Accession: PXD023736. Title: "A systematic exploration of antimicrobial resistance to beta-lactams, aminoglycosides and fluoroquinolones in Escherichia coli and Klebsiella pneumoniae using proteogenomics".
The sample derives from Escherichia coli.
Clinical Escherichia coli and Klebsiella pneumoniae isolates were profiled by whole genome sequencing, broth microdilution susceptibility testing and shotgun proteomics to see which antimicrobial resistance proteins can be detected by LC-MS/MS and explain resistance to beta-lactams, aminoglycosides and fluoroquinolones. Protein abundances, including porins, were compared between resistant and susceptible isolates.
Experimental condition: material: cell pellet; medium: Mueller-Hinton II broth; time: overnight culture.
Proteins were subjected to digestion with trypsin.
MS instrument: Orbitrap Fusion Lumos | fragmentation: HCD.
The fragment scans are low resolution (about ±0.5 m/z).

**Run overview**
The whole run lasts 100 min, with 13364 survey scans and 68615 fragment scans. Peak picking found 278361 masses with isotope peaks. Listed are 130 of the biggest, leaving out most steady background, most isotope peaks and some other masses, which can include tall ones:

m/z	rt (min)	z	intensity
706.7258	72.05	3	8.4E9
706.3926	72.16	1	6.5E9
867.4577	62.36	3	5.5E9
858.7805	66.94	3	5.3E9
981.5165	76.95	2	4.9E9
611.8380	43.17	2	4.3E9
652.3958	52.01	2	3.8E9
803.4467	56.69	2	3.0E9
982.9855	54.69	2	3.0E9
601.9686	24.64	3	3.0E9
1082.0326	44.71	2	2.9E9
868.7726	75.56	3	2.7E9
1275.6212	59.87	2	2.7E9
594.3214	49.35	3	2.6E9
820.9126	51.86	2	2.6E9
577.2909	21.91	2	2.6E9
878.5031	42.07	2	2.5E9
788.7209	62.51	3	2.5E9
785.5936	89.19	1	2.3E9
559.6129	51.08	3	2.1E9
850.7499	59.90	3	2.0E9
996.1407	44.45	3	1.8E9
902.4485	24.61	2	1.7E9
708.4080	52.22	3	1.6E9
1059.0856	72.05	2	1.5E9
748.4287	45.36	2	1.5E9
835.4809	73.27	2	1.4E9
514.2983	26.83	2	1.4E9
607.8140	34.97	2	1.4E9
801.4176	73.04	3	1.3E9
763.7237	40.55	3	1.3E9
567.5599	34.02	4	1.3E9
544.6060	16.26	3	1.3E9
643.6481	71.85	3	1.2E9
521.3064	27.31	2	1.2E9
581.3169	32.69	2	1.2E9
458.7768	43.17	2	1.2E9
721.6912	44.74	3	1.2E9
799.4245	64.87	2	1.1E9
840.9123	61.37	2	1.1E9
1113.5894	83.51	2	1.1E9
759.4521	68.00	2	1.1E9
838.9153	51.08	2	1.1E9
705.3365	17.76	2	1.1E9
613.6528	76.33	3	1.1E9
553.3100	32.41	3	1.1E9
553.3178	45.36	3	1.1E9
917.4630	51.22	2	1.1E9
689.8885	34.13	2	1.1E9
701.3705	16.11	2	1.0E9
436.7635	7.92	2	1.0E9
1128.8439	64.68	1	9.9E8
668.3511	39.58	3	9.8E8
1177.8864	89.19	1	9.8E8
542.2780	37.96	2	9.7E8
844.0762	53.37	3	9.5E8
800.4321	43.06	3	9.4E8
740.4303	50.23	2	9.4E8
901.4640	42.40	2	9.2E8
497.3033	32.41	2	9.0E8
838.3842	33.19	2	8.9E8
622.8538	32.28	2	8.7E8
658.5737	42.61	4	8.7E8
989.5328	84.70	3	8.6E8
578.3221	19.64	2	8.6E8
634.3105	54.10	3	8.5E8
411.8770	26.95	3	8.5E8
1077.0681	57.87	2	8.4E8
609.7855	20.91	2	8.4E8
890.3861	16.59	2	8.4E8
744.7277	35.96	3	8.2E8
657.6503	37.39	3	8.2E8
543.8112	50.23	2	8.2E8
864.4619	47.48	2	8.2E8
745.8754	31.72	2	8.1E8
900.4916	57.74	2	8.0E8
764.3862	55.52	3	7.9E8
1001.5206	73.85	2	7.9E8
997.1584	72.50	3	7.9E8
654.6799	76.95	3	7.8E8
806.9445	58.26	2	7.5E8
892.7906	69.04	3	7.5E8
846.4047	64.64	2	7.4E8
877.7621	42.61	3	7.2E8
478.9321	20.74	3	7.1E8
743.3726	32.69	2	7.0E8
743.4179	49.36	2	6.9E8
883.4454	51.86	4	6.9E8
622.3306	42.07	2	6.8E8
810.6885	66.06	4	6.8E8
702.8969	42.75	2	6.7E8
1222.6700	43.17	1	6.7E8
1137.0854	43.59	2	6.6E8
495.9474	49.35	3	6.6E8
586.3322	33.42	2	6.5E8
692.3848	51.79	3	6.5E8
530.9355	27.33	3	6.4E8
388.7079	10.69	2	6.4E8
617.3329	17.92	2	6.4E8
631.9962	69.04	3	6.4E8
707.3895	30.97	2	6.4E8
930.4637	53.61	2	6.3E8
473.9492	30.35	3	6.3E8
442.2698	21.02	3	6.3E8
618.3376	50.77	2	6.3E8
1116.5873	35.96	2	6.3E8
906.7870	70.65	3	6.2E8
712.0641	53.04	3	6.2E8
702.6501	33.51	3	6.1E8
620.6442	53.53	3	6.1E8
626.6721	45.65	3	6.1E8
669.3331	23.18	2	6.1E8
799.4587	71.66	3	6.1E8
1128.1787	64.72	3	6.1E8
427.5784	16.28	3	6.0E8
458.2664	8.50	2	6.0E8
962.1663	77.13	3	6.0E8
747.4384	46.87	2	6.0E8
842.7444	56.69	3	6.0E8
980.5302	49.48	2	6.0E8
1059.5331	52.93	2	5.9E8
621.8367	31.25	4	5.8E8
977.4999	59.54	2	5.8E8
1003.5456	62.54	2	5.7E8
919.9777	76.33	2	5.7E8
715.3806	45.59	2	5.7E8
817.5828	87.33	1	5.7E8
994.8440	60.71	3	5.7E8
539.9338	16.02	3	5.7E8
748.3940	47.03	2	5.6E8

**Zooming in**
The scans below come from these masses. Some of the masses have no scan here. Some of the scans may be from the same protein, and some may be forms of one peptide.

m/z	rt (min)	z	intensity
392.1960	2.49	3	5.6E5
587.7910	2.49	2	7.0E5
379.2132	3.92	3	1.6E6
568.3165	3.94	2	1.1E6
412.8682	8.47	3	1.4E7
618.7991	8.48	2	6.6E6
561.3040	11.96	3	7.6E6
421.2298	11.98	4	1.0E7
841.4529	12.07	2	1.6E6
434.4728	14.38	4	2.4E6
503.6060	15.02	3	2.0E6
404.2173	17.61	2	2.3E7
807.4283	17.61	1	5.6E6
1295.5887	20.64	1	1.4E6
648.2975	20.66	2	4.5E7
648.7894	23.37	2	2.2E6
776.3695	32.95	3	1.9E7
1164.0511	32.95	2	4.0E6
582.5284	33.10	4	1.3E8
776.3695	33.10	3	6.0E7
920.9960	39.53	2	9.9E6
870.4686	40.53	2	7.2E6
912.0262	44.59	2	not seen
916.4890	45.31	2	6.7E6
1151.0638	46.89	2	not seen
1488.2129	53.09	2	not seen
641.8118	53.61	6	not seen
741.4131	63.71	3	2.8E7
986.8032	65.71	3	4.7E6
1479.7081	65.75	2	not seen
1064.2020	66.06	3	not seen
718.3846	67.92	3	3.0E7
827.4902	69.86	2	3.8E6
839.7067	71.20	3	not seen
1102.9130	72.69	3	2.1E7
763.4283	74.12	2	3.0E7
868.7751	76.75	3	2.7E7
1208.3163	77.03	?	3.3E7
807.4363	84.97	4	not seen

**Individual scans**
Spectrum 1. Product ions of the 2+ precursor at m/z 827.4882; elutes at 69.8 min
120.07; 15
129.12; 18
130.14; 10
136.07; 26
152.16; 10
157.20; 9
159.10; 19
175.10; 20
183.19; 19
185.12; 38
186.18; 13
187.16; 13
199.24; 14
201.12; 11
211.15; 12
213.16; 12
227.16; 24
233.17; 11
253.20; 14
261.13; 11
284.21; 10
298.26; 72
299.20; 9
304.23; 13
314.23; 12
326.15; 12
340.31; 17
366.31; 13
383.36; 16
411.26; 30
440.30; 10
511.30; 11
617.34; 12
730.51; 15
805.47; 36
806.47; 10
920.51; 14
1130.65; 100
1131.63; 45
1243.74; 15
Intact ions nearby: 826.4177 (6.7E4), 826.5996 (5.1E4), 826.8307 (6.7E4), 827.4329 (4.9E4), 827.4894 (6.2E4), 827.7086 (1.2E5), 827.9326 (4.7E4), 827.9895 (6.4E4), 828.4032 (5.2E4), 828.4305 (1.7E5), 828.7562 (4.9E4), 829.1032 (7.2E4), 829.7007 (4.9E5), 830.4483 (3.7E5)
Assignment: IALLLPLN(+0.98)GQAAVFGR
Confidence: low
Source protein: Penicillin-binding protein activator LpoA (lpoA, P45464), if the peptide is right
Identified fragments: 1130.65 y11, 298.26 b3, 1131.63 y11 isotope, 185.12 b2, 805.47 y8, 411.26 b4, 175.10 y1, 383.36 a4, 120.07 imm F, 730.51 y7-H2O, 1243.74 y12, 920.51 y9, 806.47 y8 isotope, 157.20 a2

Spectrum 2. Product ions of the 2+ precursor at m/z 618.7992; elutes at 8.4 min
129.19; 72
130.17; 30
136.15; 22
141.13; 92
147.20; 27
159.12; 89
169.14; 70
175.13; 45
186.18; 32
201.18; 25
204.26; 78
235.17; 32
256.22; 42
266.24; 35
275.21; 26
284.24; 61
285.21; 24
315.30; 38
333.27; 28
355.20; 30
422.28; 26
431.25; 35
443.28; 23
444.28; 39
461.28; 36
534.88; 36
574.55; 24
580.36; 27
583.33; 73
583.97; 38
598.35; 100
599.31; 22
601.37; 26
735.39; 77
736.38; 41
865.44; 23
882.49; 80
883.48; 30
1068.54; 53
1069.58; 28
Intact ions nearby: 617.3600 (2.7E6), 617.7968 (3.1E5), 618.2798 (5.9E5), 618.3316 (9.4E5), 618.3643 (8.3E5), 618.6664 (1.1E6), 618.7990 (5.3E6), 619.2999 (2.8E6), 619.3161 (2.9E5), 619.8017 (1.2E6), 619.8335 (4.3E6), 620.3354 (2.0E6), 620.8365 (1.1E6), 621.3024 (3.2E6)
Assignment: APWFHHQEGK
Confidence: very high
Source protein: Glycerophosphodiester phosphodiesterase, periplasmic (glpQ, P09394)
Identified fragments: 598.35 y5, 141.13 a2, 159.12 imm W, 882.49 y7, 204.26 y2, 735.39 y6, 583.33 y9++, 129.19 y1-H2O, 169.14 b2, 1068.54 y8, 736.38 y6 isotope, 534.88 y8++, 461.28 y4, 186.18 y2-H2O, 883.48 y7 isotope, 355.20 b3, 1069.58 y8 isotope, 333.27 y3, 580.36 y5-H2O, 147.20 y1, 574.55 y9-H2O++, 443.28 y4-H2O, 865.44 y7-NH3, 599.31 y5 isotope

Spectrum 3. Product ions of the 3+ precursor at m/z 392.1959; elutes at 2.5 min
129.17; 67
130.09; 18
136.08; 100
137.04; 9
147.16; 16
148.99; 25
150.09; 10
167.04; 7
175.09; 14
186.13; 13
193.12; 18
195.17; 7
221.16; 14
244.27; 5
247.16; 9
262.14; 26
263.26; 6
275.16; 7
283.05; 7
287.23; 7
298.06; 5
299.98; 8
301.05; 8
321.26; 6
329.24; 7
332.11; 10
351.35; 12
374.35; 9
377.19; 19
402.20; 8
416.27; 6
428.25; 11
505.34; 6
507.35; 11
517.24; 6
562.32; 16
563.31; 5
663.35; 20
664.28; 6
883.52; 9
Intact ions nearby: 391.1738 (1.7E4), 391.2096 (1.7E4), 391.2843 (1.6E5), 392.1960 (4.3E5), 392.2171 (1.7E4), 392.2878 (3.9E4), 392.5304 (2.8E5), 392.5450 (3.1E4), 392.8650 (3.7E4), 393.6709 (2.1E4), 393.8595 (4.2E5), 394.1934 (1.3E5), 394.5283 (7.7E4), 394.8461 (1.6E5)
Assignment: KYGYTGKDDK
Confidence: very high
Source protein: Glycerophosphodiester phosphodiesterase, periplasmic (glpQ, P09394)
Identified fragments: 136.08 imm Y, 129.17 y1-H2O, 262.14 y2, 663.35 y6, 377.19 y3, 562.32 y5, 147.16 y1, 175.09 b3++, 332.11 y6++ or b3-NH3, 883.52 y8, 275.16 b2-NH3, 505.34 y4, 321.26 a3, 664.28 y6 isotope, 563.31 y5 isotope

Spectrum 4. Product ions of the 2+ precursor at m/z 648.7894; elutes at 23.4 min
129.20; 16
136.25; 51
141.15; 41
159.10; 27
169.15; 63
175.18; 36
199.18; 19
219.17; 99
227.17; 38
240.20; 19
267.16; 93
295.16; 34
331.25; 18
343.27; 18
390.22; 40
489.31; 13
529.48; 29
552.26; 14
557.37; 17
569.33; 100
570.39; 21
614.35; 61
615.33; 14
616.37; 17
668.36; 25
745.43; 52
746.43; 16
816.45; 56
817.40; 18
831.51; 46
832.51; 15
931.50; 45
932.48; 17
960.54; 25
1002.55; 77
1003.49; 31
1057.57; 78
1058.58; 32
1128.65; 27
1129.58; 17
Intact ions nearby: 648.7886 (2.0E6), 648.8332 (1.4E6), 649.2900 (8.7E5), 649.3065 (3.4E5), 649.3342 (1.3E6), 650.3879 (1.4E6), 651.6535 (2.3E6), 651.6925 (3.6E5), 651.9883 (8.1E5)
Assignment: YMAN(+0.98)AMGPEGVR
Confidence: low
Source protein: Enoyl-[acyl-carrier-protein] reductase [NADH] FabI (fabI, P0AEK5), if the peptide is right
Identified fragments: 267.16 a2, 1002.55 y10, 614.35 y6, 816.45 y8, 745.43 y7, 931.50 y9, 175.18 y1, 295.16 b2, 1003.49 y10 isotope, 817.40 y8 isotope, 331.25 y3, 557.37 y5, 932.48 y9 isotope, 746.43 y7 isotope, 552.26 b5, 615.33 y6 isotope

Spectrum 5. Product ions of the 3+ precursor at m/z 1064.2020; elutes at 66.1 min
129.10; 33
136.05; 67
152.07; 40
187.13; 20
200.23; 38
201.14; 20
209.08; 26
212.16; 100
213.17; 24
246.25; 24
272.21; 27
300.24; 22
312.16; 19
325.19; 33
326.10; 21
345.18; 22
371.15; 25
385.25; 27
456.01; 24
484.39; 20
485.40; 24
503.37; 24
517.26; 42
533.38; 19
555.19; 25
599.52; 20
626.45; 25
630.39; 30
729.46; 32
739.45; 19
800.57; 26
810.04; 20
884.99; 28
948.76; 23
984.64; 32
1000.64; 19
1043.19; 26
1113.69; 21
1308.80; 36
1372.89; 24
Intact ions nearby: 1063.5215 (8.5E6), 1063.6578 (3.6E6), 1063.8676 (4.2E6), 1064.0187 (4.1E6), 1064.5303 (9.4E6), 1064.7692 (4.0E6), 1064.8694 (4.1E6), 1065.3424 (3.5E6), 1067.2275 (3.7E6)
Assignment: no reliable match

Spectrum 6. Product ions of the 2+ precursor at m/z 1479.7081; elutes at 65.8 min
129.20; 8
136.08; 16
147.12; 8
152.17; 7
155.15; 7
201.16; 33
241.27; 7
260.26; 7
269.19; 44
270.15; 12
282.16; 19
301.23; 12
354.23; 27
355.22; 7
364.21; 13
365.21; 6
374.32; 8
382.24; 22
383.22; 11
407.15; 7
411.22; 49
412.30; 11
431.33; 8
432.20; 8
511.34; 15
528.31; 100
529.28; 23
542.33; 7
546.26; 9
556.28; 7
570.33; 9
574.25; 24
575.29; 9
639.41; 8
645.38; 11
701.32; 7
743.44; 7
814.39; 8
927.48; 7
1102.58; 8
Assignment: (-17.03)-QVAEYADGIGPDYHMLIEETSQPGNIK
Confidence: high
Source protein: Glycerophosphodiester phosphodiesterase, periplasmic (glpQ, P09394)
Identified fragments: 528.31 y5, 411.22 b4, 574.25 b5, 529.28 y5 isotope, 282.16 b3, 136.08 imm Y, 511.34 y5-NH3, 645.38 b6, 412.30 b4 isotope, 546.26 a5, 575.29 b5 isotope, 374.32 y3, 431.33 y4, 147.12 y1, 1102.58 y10, 129.20 y1-H2O, 639.41 y6-NH3, 556.28 b5-H2O, 743.44 y7, 260.26 y2

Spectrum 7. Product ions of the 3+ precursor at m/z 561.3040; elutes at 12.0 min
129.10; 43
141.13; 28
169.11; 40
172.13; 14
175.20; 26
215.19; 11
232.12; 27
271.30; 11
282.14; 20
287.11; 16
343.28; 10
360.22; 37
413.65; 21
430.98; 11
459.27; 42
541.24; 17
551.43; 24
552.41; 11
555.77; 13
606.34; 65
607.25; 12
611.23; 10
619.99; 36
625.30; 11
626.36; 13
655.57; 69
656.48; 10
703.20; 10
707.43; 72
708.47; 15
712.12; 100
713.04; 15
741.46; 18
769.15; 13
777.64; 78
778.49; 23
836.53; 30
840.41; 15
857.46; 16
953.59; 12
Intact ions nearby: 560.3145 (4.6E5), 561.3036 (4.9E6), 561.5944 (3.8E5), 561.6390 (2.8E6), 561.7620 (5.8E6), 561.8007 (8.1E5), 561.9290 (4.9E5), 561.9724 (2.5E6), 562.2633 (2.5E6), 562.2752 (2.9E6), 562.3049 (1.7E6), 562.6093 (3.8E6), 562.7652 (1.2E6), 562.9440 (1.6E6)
Assignment: KMLAHC(+57.02)EAVTPIRR
Confidence: very high
Source protein: Enoyl-[acyl-carrier-protein] reductase [NADH] FabI (fabI, P0AEK5)
Identified fragments: 712.12 y12++, 777.64 y13++, 655.57 y11++, 619.99 y10++ or b11++, 232.12 a2, 175.20 y1, 551.43 y9++, 413.65 y10+++ or b11+++, 741.46 y6 or b6, 541.24 y4, 271.30 y4++

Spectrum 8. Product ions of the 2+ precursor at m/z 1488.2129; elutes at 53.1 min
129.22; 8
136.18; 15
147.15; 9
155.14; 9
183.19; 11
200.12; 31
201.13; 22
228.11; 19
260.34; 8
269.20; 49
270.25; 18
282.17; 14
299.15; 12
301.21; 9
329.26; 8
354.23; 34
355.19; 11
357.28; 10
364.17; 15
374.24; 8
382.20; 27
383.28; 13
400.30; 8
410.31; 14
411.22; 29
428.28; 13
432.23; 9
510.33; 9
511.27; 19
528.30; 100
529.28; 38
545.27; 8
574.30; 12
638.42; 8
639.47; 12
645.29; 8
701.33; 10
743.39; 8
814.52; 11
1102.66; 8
Relative to scan 6, this peptide measures about 17.01 Da heavier. The peaks in common include scan 6's y1, y2, y3, y5, y7 and y10. Moved by the same mass: scan 6's b3 to 299.15, b4 to 428.28.
Assignment: QVAEYADGIGPDYHMLIEETSQPGNIK
Confidence: high
Source protein: Glycerophosphodiester phosphodiesterase, periplasmic (glpQ, P09394)
Identified fragments: 528.30 y5, 529.28 y5 isotope, 200.12 a2, 411.22 b4-NH3, 511.27 y5-NH3, 228.11 b2, 136.18 imm Y, 410.31 b4-H2O, 282.17 b3-NH3, 428.28 b4, 574.30 b5-NH3, 639.47 y6-NH3, 299.15 b3, 357.28 y3-NH3, 510.33 y5-H2O, 147.15 y1, 1102.66 y10, 645.29 b6-NH3, 129.22 y1-H2O, 743.39 y7, 260.34 y2, 374.24 y3, 638.42 y6-H2O, 400.30 a4

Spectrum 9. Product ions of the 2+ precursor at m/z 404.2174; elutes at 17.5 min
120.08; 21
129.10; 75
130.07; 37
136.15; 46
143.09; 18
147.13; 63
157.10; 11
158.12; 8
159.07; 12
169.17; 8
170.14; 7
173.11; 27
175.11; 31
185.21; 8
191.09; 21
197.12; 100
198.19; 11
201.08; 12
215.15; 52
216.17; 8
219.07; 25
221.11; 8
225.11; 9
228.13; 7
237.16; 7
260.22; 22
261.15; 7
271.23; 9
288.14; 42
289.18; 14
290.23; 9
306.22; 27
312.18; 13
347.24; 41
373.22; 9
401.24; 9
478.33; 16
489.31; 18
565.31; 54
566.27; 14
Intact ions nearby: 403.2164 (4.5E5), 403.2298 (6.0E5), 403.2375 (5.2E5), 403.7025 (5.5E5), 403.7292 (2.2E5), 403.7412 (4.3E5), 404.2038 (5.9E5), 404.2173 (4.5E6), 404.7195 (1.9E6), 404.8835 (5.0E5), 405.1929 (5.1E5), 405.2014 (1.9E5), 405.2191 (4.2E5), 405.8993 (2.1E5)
Assignment: EISMSIK
Confidence: very high
Source protein: Small ribosomal subunit protein uS13 (rpsM, P0A7T1)
Identified fragments: 129.10 y1-H2O, 147.13 y1, 565.31 y5, 215.15 a2, 347.24 y3, 260.22 y2, 478.33 y4, 566.27 y5 isotope, 312.18 b3-H2O, 225.11 b2-H2O

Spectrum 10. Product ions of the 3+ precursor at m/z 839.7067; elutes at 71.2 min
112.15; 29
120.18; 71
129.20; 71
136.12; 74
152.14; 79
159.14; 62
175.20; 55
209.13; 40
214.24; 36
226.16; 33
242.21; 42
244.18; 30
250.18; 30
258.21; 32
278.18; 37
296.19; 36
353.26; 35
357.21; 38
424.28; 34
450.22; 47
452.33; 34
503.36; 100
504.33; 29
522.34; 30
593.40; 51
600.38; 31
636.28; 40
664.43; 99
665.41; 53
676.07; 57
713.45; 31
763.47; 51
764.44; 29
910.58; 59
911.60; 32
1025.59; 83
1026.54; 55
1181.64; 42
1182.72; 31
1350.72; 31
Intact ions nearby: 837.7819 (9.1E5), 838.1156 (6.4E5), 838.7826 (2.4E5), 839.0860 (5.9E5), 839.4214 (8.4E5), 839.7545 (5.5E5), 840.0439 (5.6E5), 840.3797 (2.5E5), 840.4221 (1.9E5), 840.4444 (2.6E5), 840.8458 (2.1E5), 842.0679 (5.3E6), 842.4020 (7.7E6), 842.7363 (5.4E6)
Assignment: (-17.03)-QPDGSWVNYNYDWMFKPGAMK
Confidence: high
Source protein: Glycerophosphodiester phosphodiesterase, periplasmic (glpQ, P09394)
Identified fragments: 503.36 y5, 1025.59 y16++, 136.12 imm Y, 129.20 y1-H2O, 120.18 imm F, 159.14 imm W, 175.20 y3++, 450.22 b5-H2O, 209.13 b2, 636.28 b6-H2O, 278.18 y2, 296.19 a3, 112.15 b1, 504.33 y5 isotope

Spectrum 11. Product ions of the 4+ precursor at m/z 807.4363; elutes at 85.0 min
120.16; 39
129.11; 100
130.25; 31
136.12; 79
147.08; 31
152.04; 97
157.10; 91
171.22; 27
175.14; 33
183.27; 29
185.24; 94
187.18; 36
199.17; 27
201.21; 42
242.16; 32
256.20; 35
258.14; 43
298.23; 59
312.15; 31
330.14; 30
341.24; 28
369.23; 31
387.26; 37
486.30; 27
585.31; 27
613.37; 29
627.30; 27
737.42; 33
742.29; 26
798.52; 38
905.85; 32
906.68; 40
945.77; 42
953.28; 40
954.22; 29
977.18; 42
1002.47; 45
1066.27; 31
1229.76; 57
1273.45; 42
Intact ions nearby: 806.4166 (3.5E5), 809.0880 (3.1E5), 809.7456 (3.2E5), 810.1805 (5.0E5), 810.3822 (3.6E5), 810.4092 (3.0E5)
Assignment: AILAAAGIAEDVKISELSEGQIDTLRDEVAK as its M+1 isotope
Confidence: high
Source protein: Small ribosomal subunit protein uS13 (rpsM, P0A7T1)
Identified fragments: 129.11 y1-H2O, 185.24 b2, 157.10 a2, 298.23 b3, 1002.47 y18++, 945.77 y17++, 1273.45 y23++, 977.18 y28+++, 953.28 y27+++, 737.42 y13++, 905.85 y25+++, 369.23 b4, 1066.27 y19++, 147.08 y1, 341.24 a4 or b8++

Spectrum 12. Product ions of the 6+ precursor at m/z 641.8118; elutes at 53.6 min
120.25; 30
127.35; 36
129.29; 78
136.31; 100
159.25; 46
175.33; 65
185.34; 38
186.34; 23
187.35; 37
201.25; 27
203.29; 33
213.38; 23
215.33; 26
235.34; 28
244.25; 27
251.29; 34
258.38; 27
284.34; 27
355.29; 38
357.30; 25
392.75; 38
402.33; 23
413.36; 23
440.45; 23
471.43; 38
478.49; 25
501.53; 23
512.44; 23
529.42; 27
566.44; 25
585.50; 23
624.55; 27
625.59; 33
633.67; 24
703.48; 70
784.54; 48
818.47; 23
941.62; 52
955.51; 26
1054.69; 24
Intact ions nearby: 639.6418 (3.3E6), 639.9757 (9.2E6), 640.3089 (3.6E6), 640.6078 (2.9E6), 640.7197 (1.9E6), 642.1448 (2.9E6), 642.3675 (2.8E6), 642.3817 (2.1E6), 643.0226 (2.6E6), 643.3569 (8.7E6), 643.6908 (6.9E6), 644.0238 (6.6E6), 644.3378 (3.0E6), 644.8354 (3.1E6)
Assignment: AMAYAQGADYLEQDLVMTKDDHLVVLHDHYLDR
Confidence: high
Source protein: a variant or close relative of Glycerophosphodiester phosphodiesterase, periplasmic (glpQ, P09394)
Identified fragments: 136.31 imm Y, 703.48 y5, 175.33 y1, 203.29 b2, 955.51 y7, 566.44 y4, 478.49 y7++, 818.47 y6, 440.45 b9++

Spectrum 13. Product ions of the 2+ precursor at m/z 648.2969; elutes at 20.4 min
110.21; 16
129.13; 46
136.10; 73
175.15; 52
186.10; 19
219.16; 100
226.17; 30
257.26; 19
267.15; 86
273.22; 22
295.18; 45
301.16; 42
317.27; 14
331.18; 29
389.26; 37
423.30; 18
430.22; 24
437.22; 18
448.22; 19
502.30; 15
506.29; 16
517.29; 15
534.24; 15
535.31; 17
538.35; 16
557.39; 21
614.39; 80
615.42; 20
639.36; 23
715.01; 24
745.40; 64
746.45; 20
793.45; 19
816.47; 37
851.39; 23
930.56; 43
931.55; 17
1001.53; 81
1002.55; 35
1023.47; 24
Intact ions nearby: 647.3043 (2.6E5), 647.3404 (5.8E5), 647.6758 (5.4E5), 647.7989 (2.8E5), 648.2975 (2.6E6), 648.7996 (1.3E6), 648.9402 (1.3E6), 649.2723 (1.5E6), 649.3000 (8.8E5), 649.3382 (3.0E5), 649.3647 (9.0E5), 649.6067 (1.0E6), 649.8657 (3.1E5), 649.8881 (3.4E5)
Assignment: YMANAMGPEGVR
Confidence: very high
Source protein: Enoyl-[acyl-carrier-protein] reductase [NADH] FabI (fabI, P0AEK5)
Identified fragments: 267.15 a2, 1001.53 y10, 614.39 y6, 745.40 y7, 175.15 y1, 295.18 b2, 930.56 y9, 816.47 y8, 1002.55 y10 isotope, 331.18 y3, 639.36 parent-H2O++, 557.39 y5, 746.45 y7 isotope, 615.42 y6 isotope, 257.26 y2-NH3, 931.55 y9 isotope, 534.24 b5-NH3

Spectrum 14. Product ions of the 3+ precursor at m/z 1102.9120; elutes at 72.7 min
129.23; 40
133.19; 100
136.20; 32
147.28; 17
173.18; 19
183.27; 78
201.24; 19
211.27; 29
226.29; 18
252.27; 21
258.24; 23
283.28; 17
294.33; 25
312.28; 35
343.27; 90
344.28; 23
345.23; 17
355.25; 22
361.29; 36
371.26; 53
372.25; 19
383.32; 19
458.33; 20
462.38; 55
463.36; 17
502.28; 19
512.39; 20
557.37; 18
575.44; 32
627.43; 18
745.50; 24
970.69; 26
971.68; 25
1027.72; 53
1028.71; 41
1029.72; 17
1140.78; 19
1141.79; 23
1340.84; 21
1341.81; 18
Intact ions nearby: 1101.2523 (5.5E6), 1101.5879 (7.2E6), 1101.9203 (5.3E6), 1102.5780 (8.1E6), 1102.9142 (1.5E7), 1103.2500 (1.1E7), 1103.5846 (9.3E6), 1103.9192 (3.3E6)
Assignment: LSC(+57.02)PITAEDTSGTLYDKLAELGPQGLITTLK as its M+1 isotope
Confidence: high
Source protein: Methionyl-tRNA formyltransferase (fmt, P23882)
Identified fragments: 343.27 b3-H2O or y3-H2O, 183.27 b2-H2O, 462.38 y4, 1027.72 y10, 1028.71 y10 isotope, 129.23 y1-H2O, 361.29 y3, 575.44 y5, 136.20 imm Y, 970.69 y9, 745.50 y7, 1340.84 y13, 458.33 b4, 201.24 b2, 1140.78 y11, 173.18 a2, 1341.81 y13 isotope, 557.37 y5-H2O, 147.28 y1, 463.36 y4 isotope

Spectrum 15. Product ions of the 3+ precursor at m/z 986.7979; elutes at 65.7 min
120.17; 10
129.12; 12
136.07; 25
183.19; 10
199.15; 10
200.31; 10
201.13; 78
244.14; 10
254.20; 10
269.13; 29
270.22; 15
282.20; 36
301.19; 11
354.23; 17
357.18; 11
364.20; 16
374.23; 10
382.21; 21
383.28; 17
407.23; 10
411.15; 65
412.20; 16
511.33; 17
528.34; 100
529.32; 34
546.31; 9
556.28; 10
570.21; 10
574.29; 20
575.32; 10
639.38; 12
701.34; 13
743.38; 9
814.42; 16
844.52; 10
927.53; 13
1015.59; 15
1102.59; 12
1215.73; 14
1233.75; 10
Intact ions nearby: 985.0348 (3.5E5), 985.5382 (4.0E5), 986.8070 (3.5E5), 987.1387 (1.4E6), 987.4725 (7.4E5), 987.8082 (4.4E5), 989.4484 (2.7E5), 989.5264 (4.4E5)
Same neutral mass as scan 6, at another charge and at about the same time. Recurring here: that scan's b3, b4, b5, y3, y5, y7 and y10.
Assignment: (-17.03)-QVAEYADGIGPDYHMLIEETSQPGNIK
Confidence: high
Source protein: Glycerophosphodiester phosphodiesterase, periplasmic (glpQ, P09394)
Identified fragments: 528.34 y5, 411.15 b4, 282.20 b3, 529.32 y5 isotope, 136.07 imm Y, 574.29 b5, 511.33 y5-NH3, 412.20 b4 isotope, 1215.73 y11, 129.12 y1-H2O, 1102.59 y10, 639.38 y6-NH3, 357.18 y3-NH3, 254.20 a3, 374.23 y3, 556.28 b5-H2O, 575.32 b5 isotope, 183.19 a2, 844.52 y8, 743.38 y7, 546.31 a5

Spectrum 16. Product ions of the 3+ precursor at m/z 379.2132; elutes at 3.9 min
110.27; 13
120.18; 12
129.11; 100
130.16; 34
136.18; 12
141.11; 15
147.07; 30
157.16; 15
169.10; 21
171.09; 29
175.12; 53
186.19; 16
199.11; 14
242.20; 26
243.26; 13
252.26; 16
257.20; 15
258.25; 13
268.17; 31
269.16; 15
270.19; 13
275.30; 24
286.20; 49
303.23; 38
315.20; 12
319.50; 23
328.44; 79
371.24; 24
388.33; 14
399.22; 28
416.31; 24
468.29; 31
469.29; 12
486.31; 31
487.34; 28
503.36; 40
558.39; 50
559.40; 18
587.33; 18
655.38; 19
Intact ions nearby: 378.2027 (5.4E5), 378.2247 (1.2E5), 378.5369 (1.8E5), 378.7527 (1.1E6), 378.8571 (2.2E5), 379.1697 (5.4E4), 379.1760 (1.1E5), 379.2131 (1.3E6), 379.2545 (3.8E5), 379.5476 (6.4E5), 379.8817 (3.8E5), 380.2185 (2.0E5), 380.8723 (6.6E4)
Assignment: REISM(+15.99)SIKR
Confidence: very high
Source protein: Small ribosomal subunit protein uS13 (rpsM, P0A7T1)
Identified fragments: 129.11 a1, 175.12 y1, 286.20 b2, 503.36 y4, 303.23 y2, 268.17 b2-H2O, 486.31 b4, 468.29 b4-H2O, 399.22 b3, 371.24 a3, 416.31 y3, 252.26 y4++, 157.16 y1-H2O, 469.29 b4-H2O isotope

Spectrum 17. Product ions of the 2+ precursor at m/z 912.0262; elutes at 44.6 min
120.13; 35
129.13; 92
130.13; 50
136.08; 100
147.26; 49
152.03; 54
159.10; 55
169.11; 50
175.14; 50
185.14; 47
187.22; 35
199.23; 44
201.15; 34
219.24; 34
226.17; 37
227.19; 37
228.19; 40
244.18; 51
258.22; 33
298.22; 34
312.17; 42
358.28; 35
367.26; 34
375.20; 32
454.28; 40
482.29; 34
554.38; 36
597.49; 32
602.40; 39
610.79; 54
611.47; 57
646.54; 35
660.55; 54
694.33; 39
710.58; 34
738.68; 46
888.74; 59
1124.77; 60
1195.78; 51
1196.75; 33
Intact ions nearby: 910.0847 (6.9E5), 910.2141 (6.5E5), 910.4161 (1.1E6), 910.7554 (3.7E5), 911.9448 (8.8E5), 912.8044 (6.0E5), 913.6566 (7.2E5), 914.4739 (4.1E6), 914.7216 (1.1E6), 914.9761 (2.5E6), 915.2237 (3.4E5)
Assignment: ASNLELAGLEGIRPLAAK
Confidence: low
Source protein: Intermembrane phospholipid transporter YhdP (yhdP, P46474), if the peptide is right
Identified fragments: 129.13 y1-H2O, 1124.77 y11, 159.10 b2, 1195.78 y12, 147.26 y1, 1196.75 y12 isotope

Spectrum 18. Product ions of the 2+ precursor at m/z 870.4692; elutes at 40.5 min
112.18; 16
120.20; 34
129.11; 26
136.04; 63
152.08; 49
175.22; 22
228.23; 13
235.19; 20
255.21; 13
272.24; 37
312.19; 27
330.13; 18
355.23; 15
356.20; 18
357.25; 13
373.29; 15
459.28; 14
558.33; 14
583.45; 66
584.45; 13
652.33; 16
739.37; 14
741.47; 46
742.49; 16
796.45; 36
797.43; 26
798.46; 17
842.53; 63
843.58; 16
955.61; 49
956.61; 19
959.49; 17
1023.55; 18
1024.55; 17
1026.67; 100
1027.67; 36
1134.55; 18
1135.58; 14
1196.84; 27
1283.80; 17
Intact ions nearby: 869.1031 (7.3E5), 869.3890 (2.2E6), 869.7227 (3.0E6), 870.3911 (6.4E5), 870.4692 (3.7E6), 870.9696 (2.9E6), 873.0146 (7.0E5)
Assignment: AGVN(+0.98)GGSGIALTGTPITPR
Confidence: low
Source protein: a variant or close relative of Penicillin-binding protein activator LpoA (lpoA, P45464), if the peptide is right
Identified fragments: 1026.67 y10, 583.45 y5, 842.53 y8, 955.61 y9, 741.47 y7, 272.24 y2, 1027.67 y10 isotope, 1196.84 y12, 129.11 b2, 175.22 y1, 956.61 y9 isotope, 356.20 y3-NH3, 1283.80 y13, 843.58 y8 isotope, 742.49 y7 isotope, 373.29 y3, 355.23 y3-H2O, 228.23 b3, 584.45 y5 isotope, 255.21 y2-NH3

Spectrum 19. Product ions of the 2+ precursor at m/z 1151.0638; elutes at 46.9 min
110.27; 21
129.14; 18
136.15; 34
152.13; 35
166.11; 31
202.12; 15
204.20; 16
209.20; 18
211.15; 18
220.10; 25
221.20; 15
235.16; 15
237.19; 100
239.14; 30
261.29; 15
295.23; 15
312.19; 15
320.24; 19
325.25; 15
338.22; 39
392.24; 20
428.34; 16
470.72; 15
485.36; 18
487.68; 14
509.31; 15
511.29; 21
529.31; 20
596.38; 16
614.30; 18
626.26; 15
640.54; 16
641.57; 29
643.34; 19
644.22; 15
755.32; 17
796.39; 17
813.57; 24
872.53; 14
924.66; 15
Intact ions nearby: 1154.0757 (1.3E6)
Assignment: VHTFEEEIEFVQGLNHSTGK
Confidence: very high
Source protein: Glycerophosphodiester phosphodiesterase, periplasmic (glpQ, P09394)
Identified fragments: 237.19 b2, 338.22 b3, 813.57 y8, 511.29 y5-H2O, 529.31 y5, 392.24 y4, 320.24 b3-H2O, 643.34 y6, 209.20 a2, 129.14 y1-H2O, 614.30 b5, 485.36 b4, 796.39 y8-NH3, 596.38 b5-H2O, 204.20 y2, 872.53 b7

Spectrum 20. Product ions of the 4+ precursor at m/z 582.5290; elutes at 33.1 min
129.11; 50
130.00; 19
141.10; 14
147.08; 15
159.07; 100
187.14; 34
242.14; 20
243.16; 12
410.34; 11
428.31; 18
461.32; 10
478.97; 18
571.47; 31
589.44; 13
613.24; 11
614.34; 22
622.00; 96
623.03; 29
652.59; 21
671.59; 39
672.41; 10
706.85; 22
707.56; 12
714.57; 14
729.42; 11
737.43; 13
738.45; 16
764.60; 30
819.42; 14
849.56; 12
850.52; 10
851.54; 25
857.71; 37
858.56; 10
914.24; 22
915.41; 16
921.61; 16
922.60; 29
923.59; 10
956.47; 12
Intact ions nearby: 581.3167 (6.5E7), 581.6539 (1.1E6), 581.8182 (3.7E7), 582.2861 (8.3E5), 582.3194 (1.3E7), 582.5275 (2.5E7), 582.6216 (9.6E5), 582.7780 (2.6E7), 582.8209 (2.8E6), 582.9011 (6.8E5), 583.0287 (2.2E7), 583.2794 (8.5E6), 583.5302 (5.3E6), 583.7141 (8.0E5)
Assignment: DAGEKLWDAVTGQHDKDDQAK
Confidence: very high
Source protein: Potassium binding protein Kbp (kbp, P0ADE6)
Identified fragments: 159.07 imm W, 622.00 y11++, 129.11 y1-H2O, 671.59 y12++, 857.71 y15++, 187.14 b2, 571.47 y10++, 764.60 y14++, 614.34 b6, 914.24 y16++, 706.85 y13++, 652.59 y17+++, 478.97 y8++, 147.08 y1, 714.57 y19+++, 819.42 y7, 956.47 y8, 410.34 y7++, 461.32 y4

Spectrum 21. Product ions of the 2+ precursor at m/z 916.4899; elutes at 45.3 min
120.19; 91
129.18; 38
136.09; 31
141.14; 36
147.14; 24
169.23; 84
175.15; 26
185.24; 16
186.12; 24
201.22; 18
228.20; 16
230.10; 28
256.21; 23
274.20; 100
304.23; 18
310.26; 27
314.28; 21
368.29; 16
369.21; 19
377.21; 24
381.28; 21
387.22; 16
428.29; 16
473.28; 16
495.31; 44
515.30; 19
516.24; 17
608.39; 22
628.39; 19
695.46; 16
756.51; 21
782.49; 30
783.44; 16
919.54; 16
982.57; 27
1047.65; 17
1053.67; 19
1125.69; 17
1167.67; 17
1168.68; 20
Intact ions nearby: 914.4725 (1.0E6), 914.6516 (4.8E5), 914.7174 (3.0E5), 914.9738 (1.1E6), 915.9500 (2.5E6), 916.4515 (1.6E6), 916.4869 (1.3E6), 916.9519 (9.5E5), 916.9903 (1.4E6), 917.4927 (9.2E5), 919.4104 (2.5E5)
Assignment: KLSWLQYQQGQVVPAS
Confidence: high
Source protein: a variant or close relative of Penicillin-binding protein activator LpoA (lpoA, P45464)
Identified fragments: 274.20 y3, 136.09 imm Y, 256.21 y3-H2O, 756.51 b6, 515.30 b4, 628.39 b5, 1047.65 b8, 919.54 b7

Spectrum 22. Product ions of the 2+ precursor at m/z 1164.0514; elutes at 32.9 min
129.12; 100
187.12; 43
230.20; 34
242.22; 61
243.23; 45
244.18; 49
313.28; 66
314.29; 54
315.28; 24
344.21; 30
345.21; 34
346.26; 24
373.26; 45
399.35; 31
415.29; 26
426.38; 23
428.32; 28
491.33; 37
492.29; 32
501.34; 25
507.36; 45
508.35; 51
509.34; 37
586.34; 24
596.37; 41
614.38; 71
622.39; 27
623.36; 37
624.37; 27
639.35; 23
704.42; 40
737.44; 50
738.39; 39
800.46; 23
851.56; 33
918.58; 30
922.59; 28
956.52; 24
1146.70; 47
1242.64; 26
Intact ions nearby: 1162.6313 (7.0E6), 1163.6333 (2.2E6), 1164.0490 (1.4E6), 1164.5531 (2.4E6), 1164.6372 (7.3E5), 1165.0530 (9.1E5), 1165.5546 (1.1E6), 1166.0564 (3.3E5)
The same neutral mass as scan 20, in a different charge state and at about the same time. The peaks in common include that scan's b2, b6 and y8.
Assignment: DAGEKLWDAVTGQHDKDDQAK
Confidence: very high
Source protein: Potassium binding protein Kbp (kbp, P0ADE6)
Identified fragments: 129.12 y1-H2O, 614.38 b6, 244.18 b3, 373.26 b4, 187.12 b2, 596.37 b6-H2O, 704.42 y6, 345.21 a4, 1242.64 y11, 501.34 b5, 586.34 a6, 956.52 y8, 346.26 y3, 800.46 b7

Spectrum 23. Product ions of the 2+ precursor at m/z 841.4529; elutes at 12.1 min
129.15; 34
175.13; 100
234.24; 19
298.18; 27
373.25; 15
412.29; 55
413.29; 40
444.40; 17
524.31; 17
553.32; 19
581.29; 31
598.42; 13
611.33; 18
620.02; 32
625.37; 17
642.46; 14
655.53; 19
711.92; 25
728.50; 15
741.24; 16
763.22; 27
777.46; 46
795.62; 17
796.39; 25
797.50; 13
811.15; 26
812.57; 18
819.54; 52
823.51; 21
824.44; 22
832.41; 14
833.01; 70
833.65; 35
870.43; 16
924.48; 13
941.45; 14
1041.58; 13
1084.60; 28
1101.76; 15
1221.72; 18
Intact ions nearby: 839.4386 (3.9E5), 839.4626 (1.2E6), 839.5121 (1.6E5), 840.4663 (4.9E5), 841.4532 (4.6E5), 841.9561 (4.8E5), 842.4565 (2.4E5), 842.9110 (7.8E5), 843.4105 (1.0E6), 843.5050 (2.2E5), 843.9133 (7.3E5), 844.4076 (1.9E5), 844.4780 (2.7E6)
The same neutral mass as scan 7, at another charge and at about the same time. Shared peaks include scan 7's y1, y11++, y12++ and y13++.
Assignment: KMLAHC(+57.02)EAVTPIRR
Confidence: very high
Source protein: Enoyl-[acyl-carrier-protein] reductase [NADH] FabI (fabI, P0AEK5)
Identified fragments: 175.13 y1, 777.46 y13++, 620.02 y10++ or b11++, 581.29 b5, 1084.60 y9-NH3, 711.92 y12++, 553.32 a5, 655.53 y11++, 1221.72 y10-NH3 or b11-NH3, 812.57 y7, 524.31 y4-NH3, 625.37 y5-NH3, 444.40 y3 or b4, 870.43 b7, 741.24 b6, 373.25 b3, 1101.76 y9, 941.45 b8 or y8, 642.46 y5, 832.41 parent-H2O++, 924.48 b8-NH3 or y8-NH3

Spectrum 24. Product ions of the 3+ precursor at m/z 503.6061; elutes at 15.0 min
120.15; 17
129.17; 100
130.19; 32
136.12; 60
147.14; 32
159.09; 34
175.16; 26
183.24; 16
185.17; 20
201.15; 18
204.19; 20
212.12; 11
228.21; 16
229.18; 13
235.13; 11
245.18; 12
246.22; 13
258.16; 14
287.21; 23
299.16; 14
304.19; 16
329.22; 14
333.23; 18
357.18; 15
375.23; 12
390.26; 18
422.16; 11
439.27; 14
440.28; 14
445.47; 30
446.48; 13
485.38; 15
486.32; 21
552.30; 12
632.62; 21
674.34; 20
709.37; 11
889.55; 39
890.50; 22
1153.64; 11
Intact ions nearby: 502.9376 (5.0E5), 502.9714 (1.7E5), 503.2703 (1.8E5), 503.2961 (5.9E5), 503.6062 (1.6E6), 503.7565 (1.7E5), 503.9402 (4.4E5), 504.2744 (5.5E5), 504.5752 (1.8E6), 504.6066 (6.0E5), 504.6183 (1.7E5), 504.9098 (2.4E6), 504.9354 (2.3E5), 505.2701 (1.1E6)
Assignment: KVQTYPGRFPMGK
Confidence: very high
Source protein: Glycerophosphodiester phosphodiesterase, periplasmic (glpQ, P09394)
Identified fragments: 129.17 y1-H2O, 136.12 imm Y, 889.55 y8, 147.14 y1, 445.47 y8++, 890.50 y8 isotope, 204.19 y2, 120.15 imm F, 228.21 b2, 439.27 b4-H2O, 246.22 y6+++, 1153.64 y10

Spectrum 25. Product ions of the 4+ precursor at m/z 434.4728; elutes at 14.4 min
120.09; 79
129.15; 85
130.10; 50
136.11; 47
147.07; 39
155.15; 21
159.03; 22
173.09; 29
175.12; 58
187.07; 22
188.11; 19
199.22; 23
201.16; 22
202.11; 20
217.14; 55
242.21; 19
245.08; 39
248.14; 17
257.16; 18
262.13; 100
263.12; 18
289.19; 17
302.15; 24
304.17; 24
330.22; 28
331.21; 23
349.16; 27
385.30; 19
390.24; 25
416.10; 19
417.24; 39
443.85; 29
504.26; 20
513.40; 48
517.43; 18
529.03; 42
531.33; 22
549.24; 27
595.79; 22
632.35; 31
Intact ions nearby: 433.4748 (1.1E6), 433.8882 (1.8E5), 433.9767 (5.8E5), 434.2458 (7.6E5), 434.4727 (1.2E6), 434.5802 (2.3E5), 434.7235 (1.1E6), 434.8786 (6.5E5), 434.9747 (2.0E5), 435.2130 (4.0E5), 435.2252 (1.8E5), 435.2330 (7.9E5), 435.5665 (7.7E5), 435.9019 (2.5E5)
Assignment: APWFHHQEGKDIAAK
Confidence: high
Source protein: Glycerophosphodiester phosphodiesterase, periplasmic (glpQ, P09394)
Identified fragments: 129.15 y1-H2O, 120.09 imm F, 147.07 y1, 443.85 b7-H2O++, 201.16 y2-NH3, 159.03 imm W, 416.10 y8++, 385.30 y4-NH3, 517.43 y5 or b8++, 289.19 y3

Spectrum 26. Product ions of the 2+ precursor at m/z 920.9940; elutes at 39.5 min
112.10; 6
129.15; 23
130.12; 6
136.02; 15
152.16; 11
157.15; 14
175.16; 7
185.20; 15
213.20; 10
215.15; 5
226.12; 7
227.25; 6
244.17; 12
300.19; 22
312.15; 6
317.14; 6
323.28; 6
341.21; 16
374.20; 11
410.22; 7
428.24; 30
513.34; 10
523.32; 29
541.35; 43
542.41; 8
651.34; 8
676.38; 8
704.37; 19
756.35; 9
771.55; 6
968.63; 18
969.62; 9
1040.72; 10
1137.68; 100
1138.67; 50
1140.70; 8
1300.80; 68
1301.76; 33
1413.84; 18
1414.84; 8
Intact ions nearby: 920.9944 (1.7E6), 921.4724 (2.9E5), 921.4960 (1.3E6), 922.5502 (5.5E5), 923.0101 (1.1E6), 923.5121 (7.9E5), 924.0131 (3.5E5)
Assignment: SPDKIYPGQVLRIPEE
Confidence: very high
Source protein: Potassium binding protein Kbp (kbp, P0ADE6)
Identified fragments: 1137.68 y10, 1300.80 y11, 1138.67 y10 isotope, 541.35 b5, 1301.76 y11 isotope, 428.24 b4, 523.32 b5-H2O, 300.19 b3, 704.37 b6, 968.63 b9-H2O, 1413.84 y12, 185.20 b2, 136.02 imm Y, 157.15 a2, 374.20 y3, 513.34 a5, 1040.72 y9, 756.35 y6, 969.62 b9-H2O isotope, 1414.84 y12 isotope, 542.41 b5 isotope, 651.34 y11++, 676.38 a6, 410.22 b4-H2O, 771.55 y13++

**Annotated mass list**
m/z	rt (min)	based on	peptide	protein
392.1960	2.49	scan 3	KYGYTGKDDK	glpQ
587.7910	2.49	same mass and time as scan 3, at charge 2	KYGYTGKDDK	glpQ
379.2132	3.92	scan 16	REISM(+15.99)SIKR	rpsM
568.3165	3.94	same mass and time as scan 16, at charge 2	REISM(+15.99)SIKR	rpsM
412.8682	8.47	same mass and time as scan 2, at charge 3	APWFHHQEGK	glpQ
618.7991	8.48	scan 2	APWFHHQEGK	glpQ
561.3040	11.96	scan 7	KMLAHC(+57.02)EAVTPIRR	fabI
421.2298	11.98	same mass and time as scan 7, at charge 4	KMLAHC(+57.02)EAVTPIRR	fabI
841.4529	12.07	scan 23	KMLAHC(+57.02)EAVTPIRR	fabI
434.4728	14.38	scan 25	APWFHHQEGKDIAAK	glpQ
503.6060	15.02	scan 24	KVQTYPGRFPMGK	glpQ
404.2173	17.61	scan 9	EISMSIK	rpsM
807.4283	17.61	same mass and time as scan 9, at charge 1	EISMSIK	rpsM
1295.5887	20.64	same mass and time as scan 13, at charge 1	YMANAMGPEGVR	fabI
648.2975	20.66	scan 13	YMANAMGPEGVR	fabI
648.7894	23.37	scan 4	YMAN(+0.98)AMGPEGVR (only a guess)	fabI, if the peptide is right
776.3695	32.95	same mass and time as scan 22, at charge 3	DAGEKLWDAVTGQHDKDDQAK	kbp
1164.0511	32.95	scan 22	DAGEKLWDAVTGQHDKDDQAK	kbp
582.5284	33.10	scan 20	DAGEKLWDAVTGQHDKDDQAK	kbp
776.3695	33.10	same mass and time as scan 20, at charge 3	DAGEKLWDAVTGQHDKDDQAK	kbp
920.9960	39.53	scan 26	SPDKIYPGQVLRIPEE	kbp
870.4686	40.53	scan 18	AGVN(+0.98)GGSGIALTGTPITPR (only a guess)	a variant or close relative of lpoA, if the peptide is right
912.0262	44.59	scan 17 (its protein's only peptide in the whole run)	ASNLELAGLEGIRPLAAK (uncertain)	yhdP, if the peptide is right (rests on one peptide)
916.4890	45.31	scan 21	KLSWLQYQQGQVVPAS	a variant or close relative of lpoA
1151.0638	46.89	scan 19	VHTFEEEIEFVQGLNHSTGK	glpQ
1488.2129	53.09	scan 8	QVAEYADGIGPDYHMLIEETSQPGNIK	glpQ
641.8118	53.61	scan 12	AMAYAQGADYLEQDLVMTKDDHLVVLHDHYLDR	a variant or close relative of glpQ
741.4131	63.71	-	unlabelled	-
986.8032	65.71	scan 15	(-17.03)-QVAEYADGIGPDYHMLIEETSQPGNIK	glpQ
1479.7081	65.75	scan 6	(-17.03)-QVAEYADGIGPDYHMLIEETSQPGNIK	glpQ
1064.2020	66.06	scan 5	unlabelled	-
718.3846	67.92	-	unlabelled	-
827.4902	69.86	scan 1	IALLLPLN(+0.98)GQAAVFGR (only a guess)	lpoA, if the peptide is right
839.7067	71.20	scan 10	(-17.03)-QPDGSWVNYNYDWMFKPGAMK	glpQ
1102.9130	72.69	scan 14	LSC(+57.02)PITAEDTSGTLYDKLAELGPQGLITTLK as its M+1 isotope	fmt
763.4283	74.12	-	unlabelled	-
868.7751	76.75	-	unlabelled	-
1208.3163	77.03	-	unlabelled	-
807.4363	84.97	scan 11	AILAAAGIAEDVKISELSEGQIDTLRDEVAK as its M+1 isotope	rpsM

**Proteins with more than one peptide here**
- Scans 2, 3, 6, 8, 10, 12, 15, 19, 24 and 25: 8 peptides of Glycerophosphodiester phosphodiesterase, periplasmic (glpQ, P09394) or of its close relatives.
- Scans 7, 13 and 23: 2 peptides of Enoyl-[acyl-carrier-protein] reductase [NADH] FabI (fabI, P0AEK5). These scans cover residues 172-183 and 205-218 of its 262 residues. Scan 4 may belong here too.
- Scans 9, 11 and 16: 3 peptides of Small ribosomal subunit protein uS13 (rpsM, P0A7T1). These scans cover residues 32-62 and 71-79 of its 118 residues.
- Scans 20, 22 and 26: 2 peptides of Potassium binding protein Kbp (kbp, P0ADE6). These scans cover residues 9-29 and 134-149 of its 149 residues.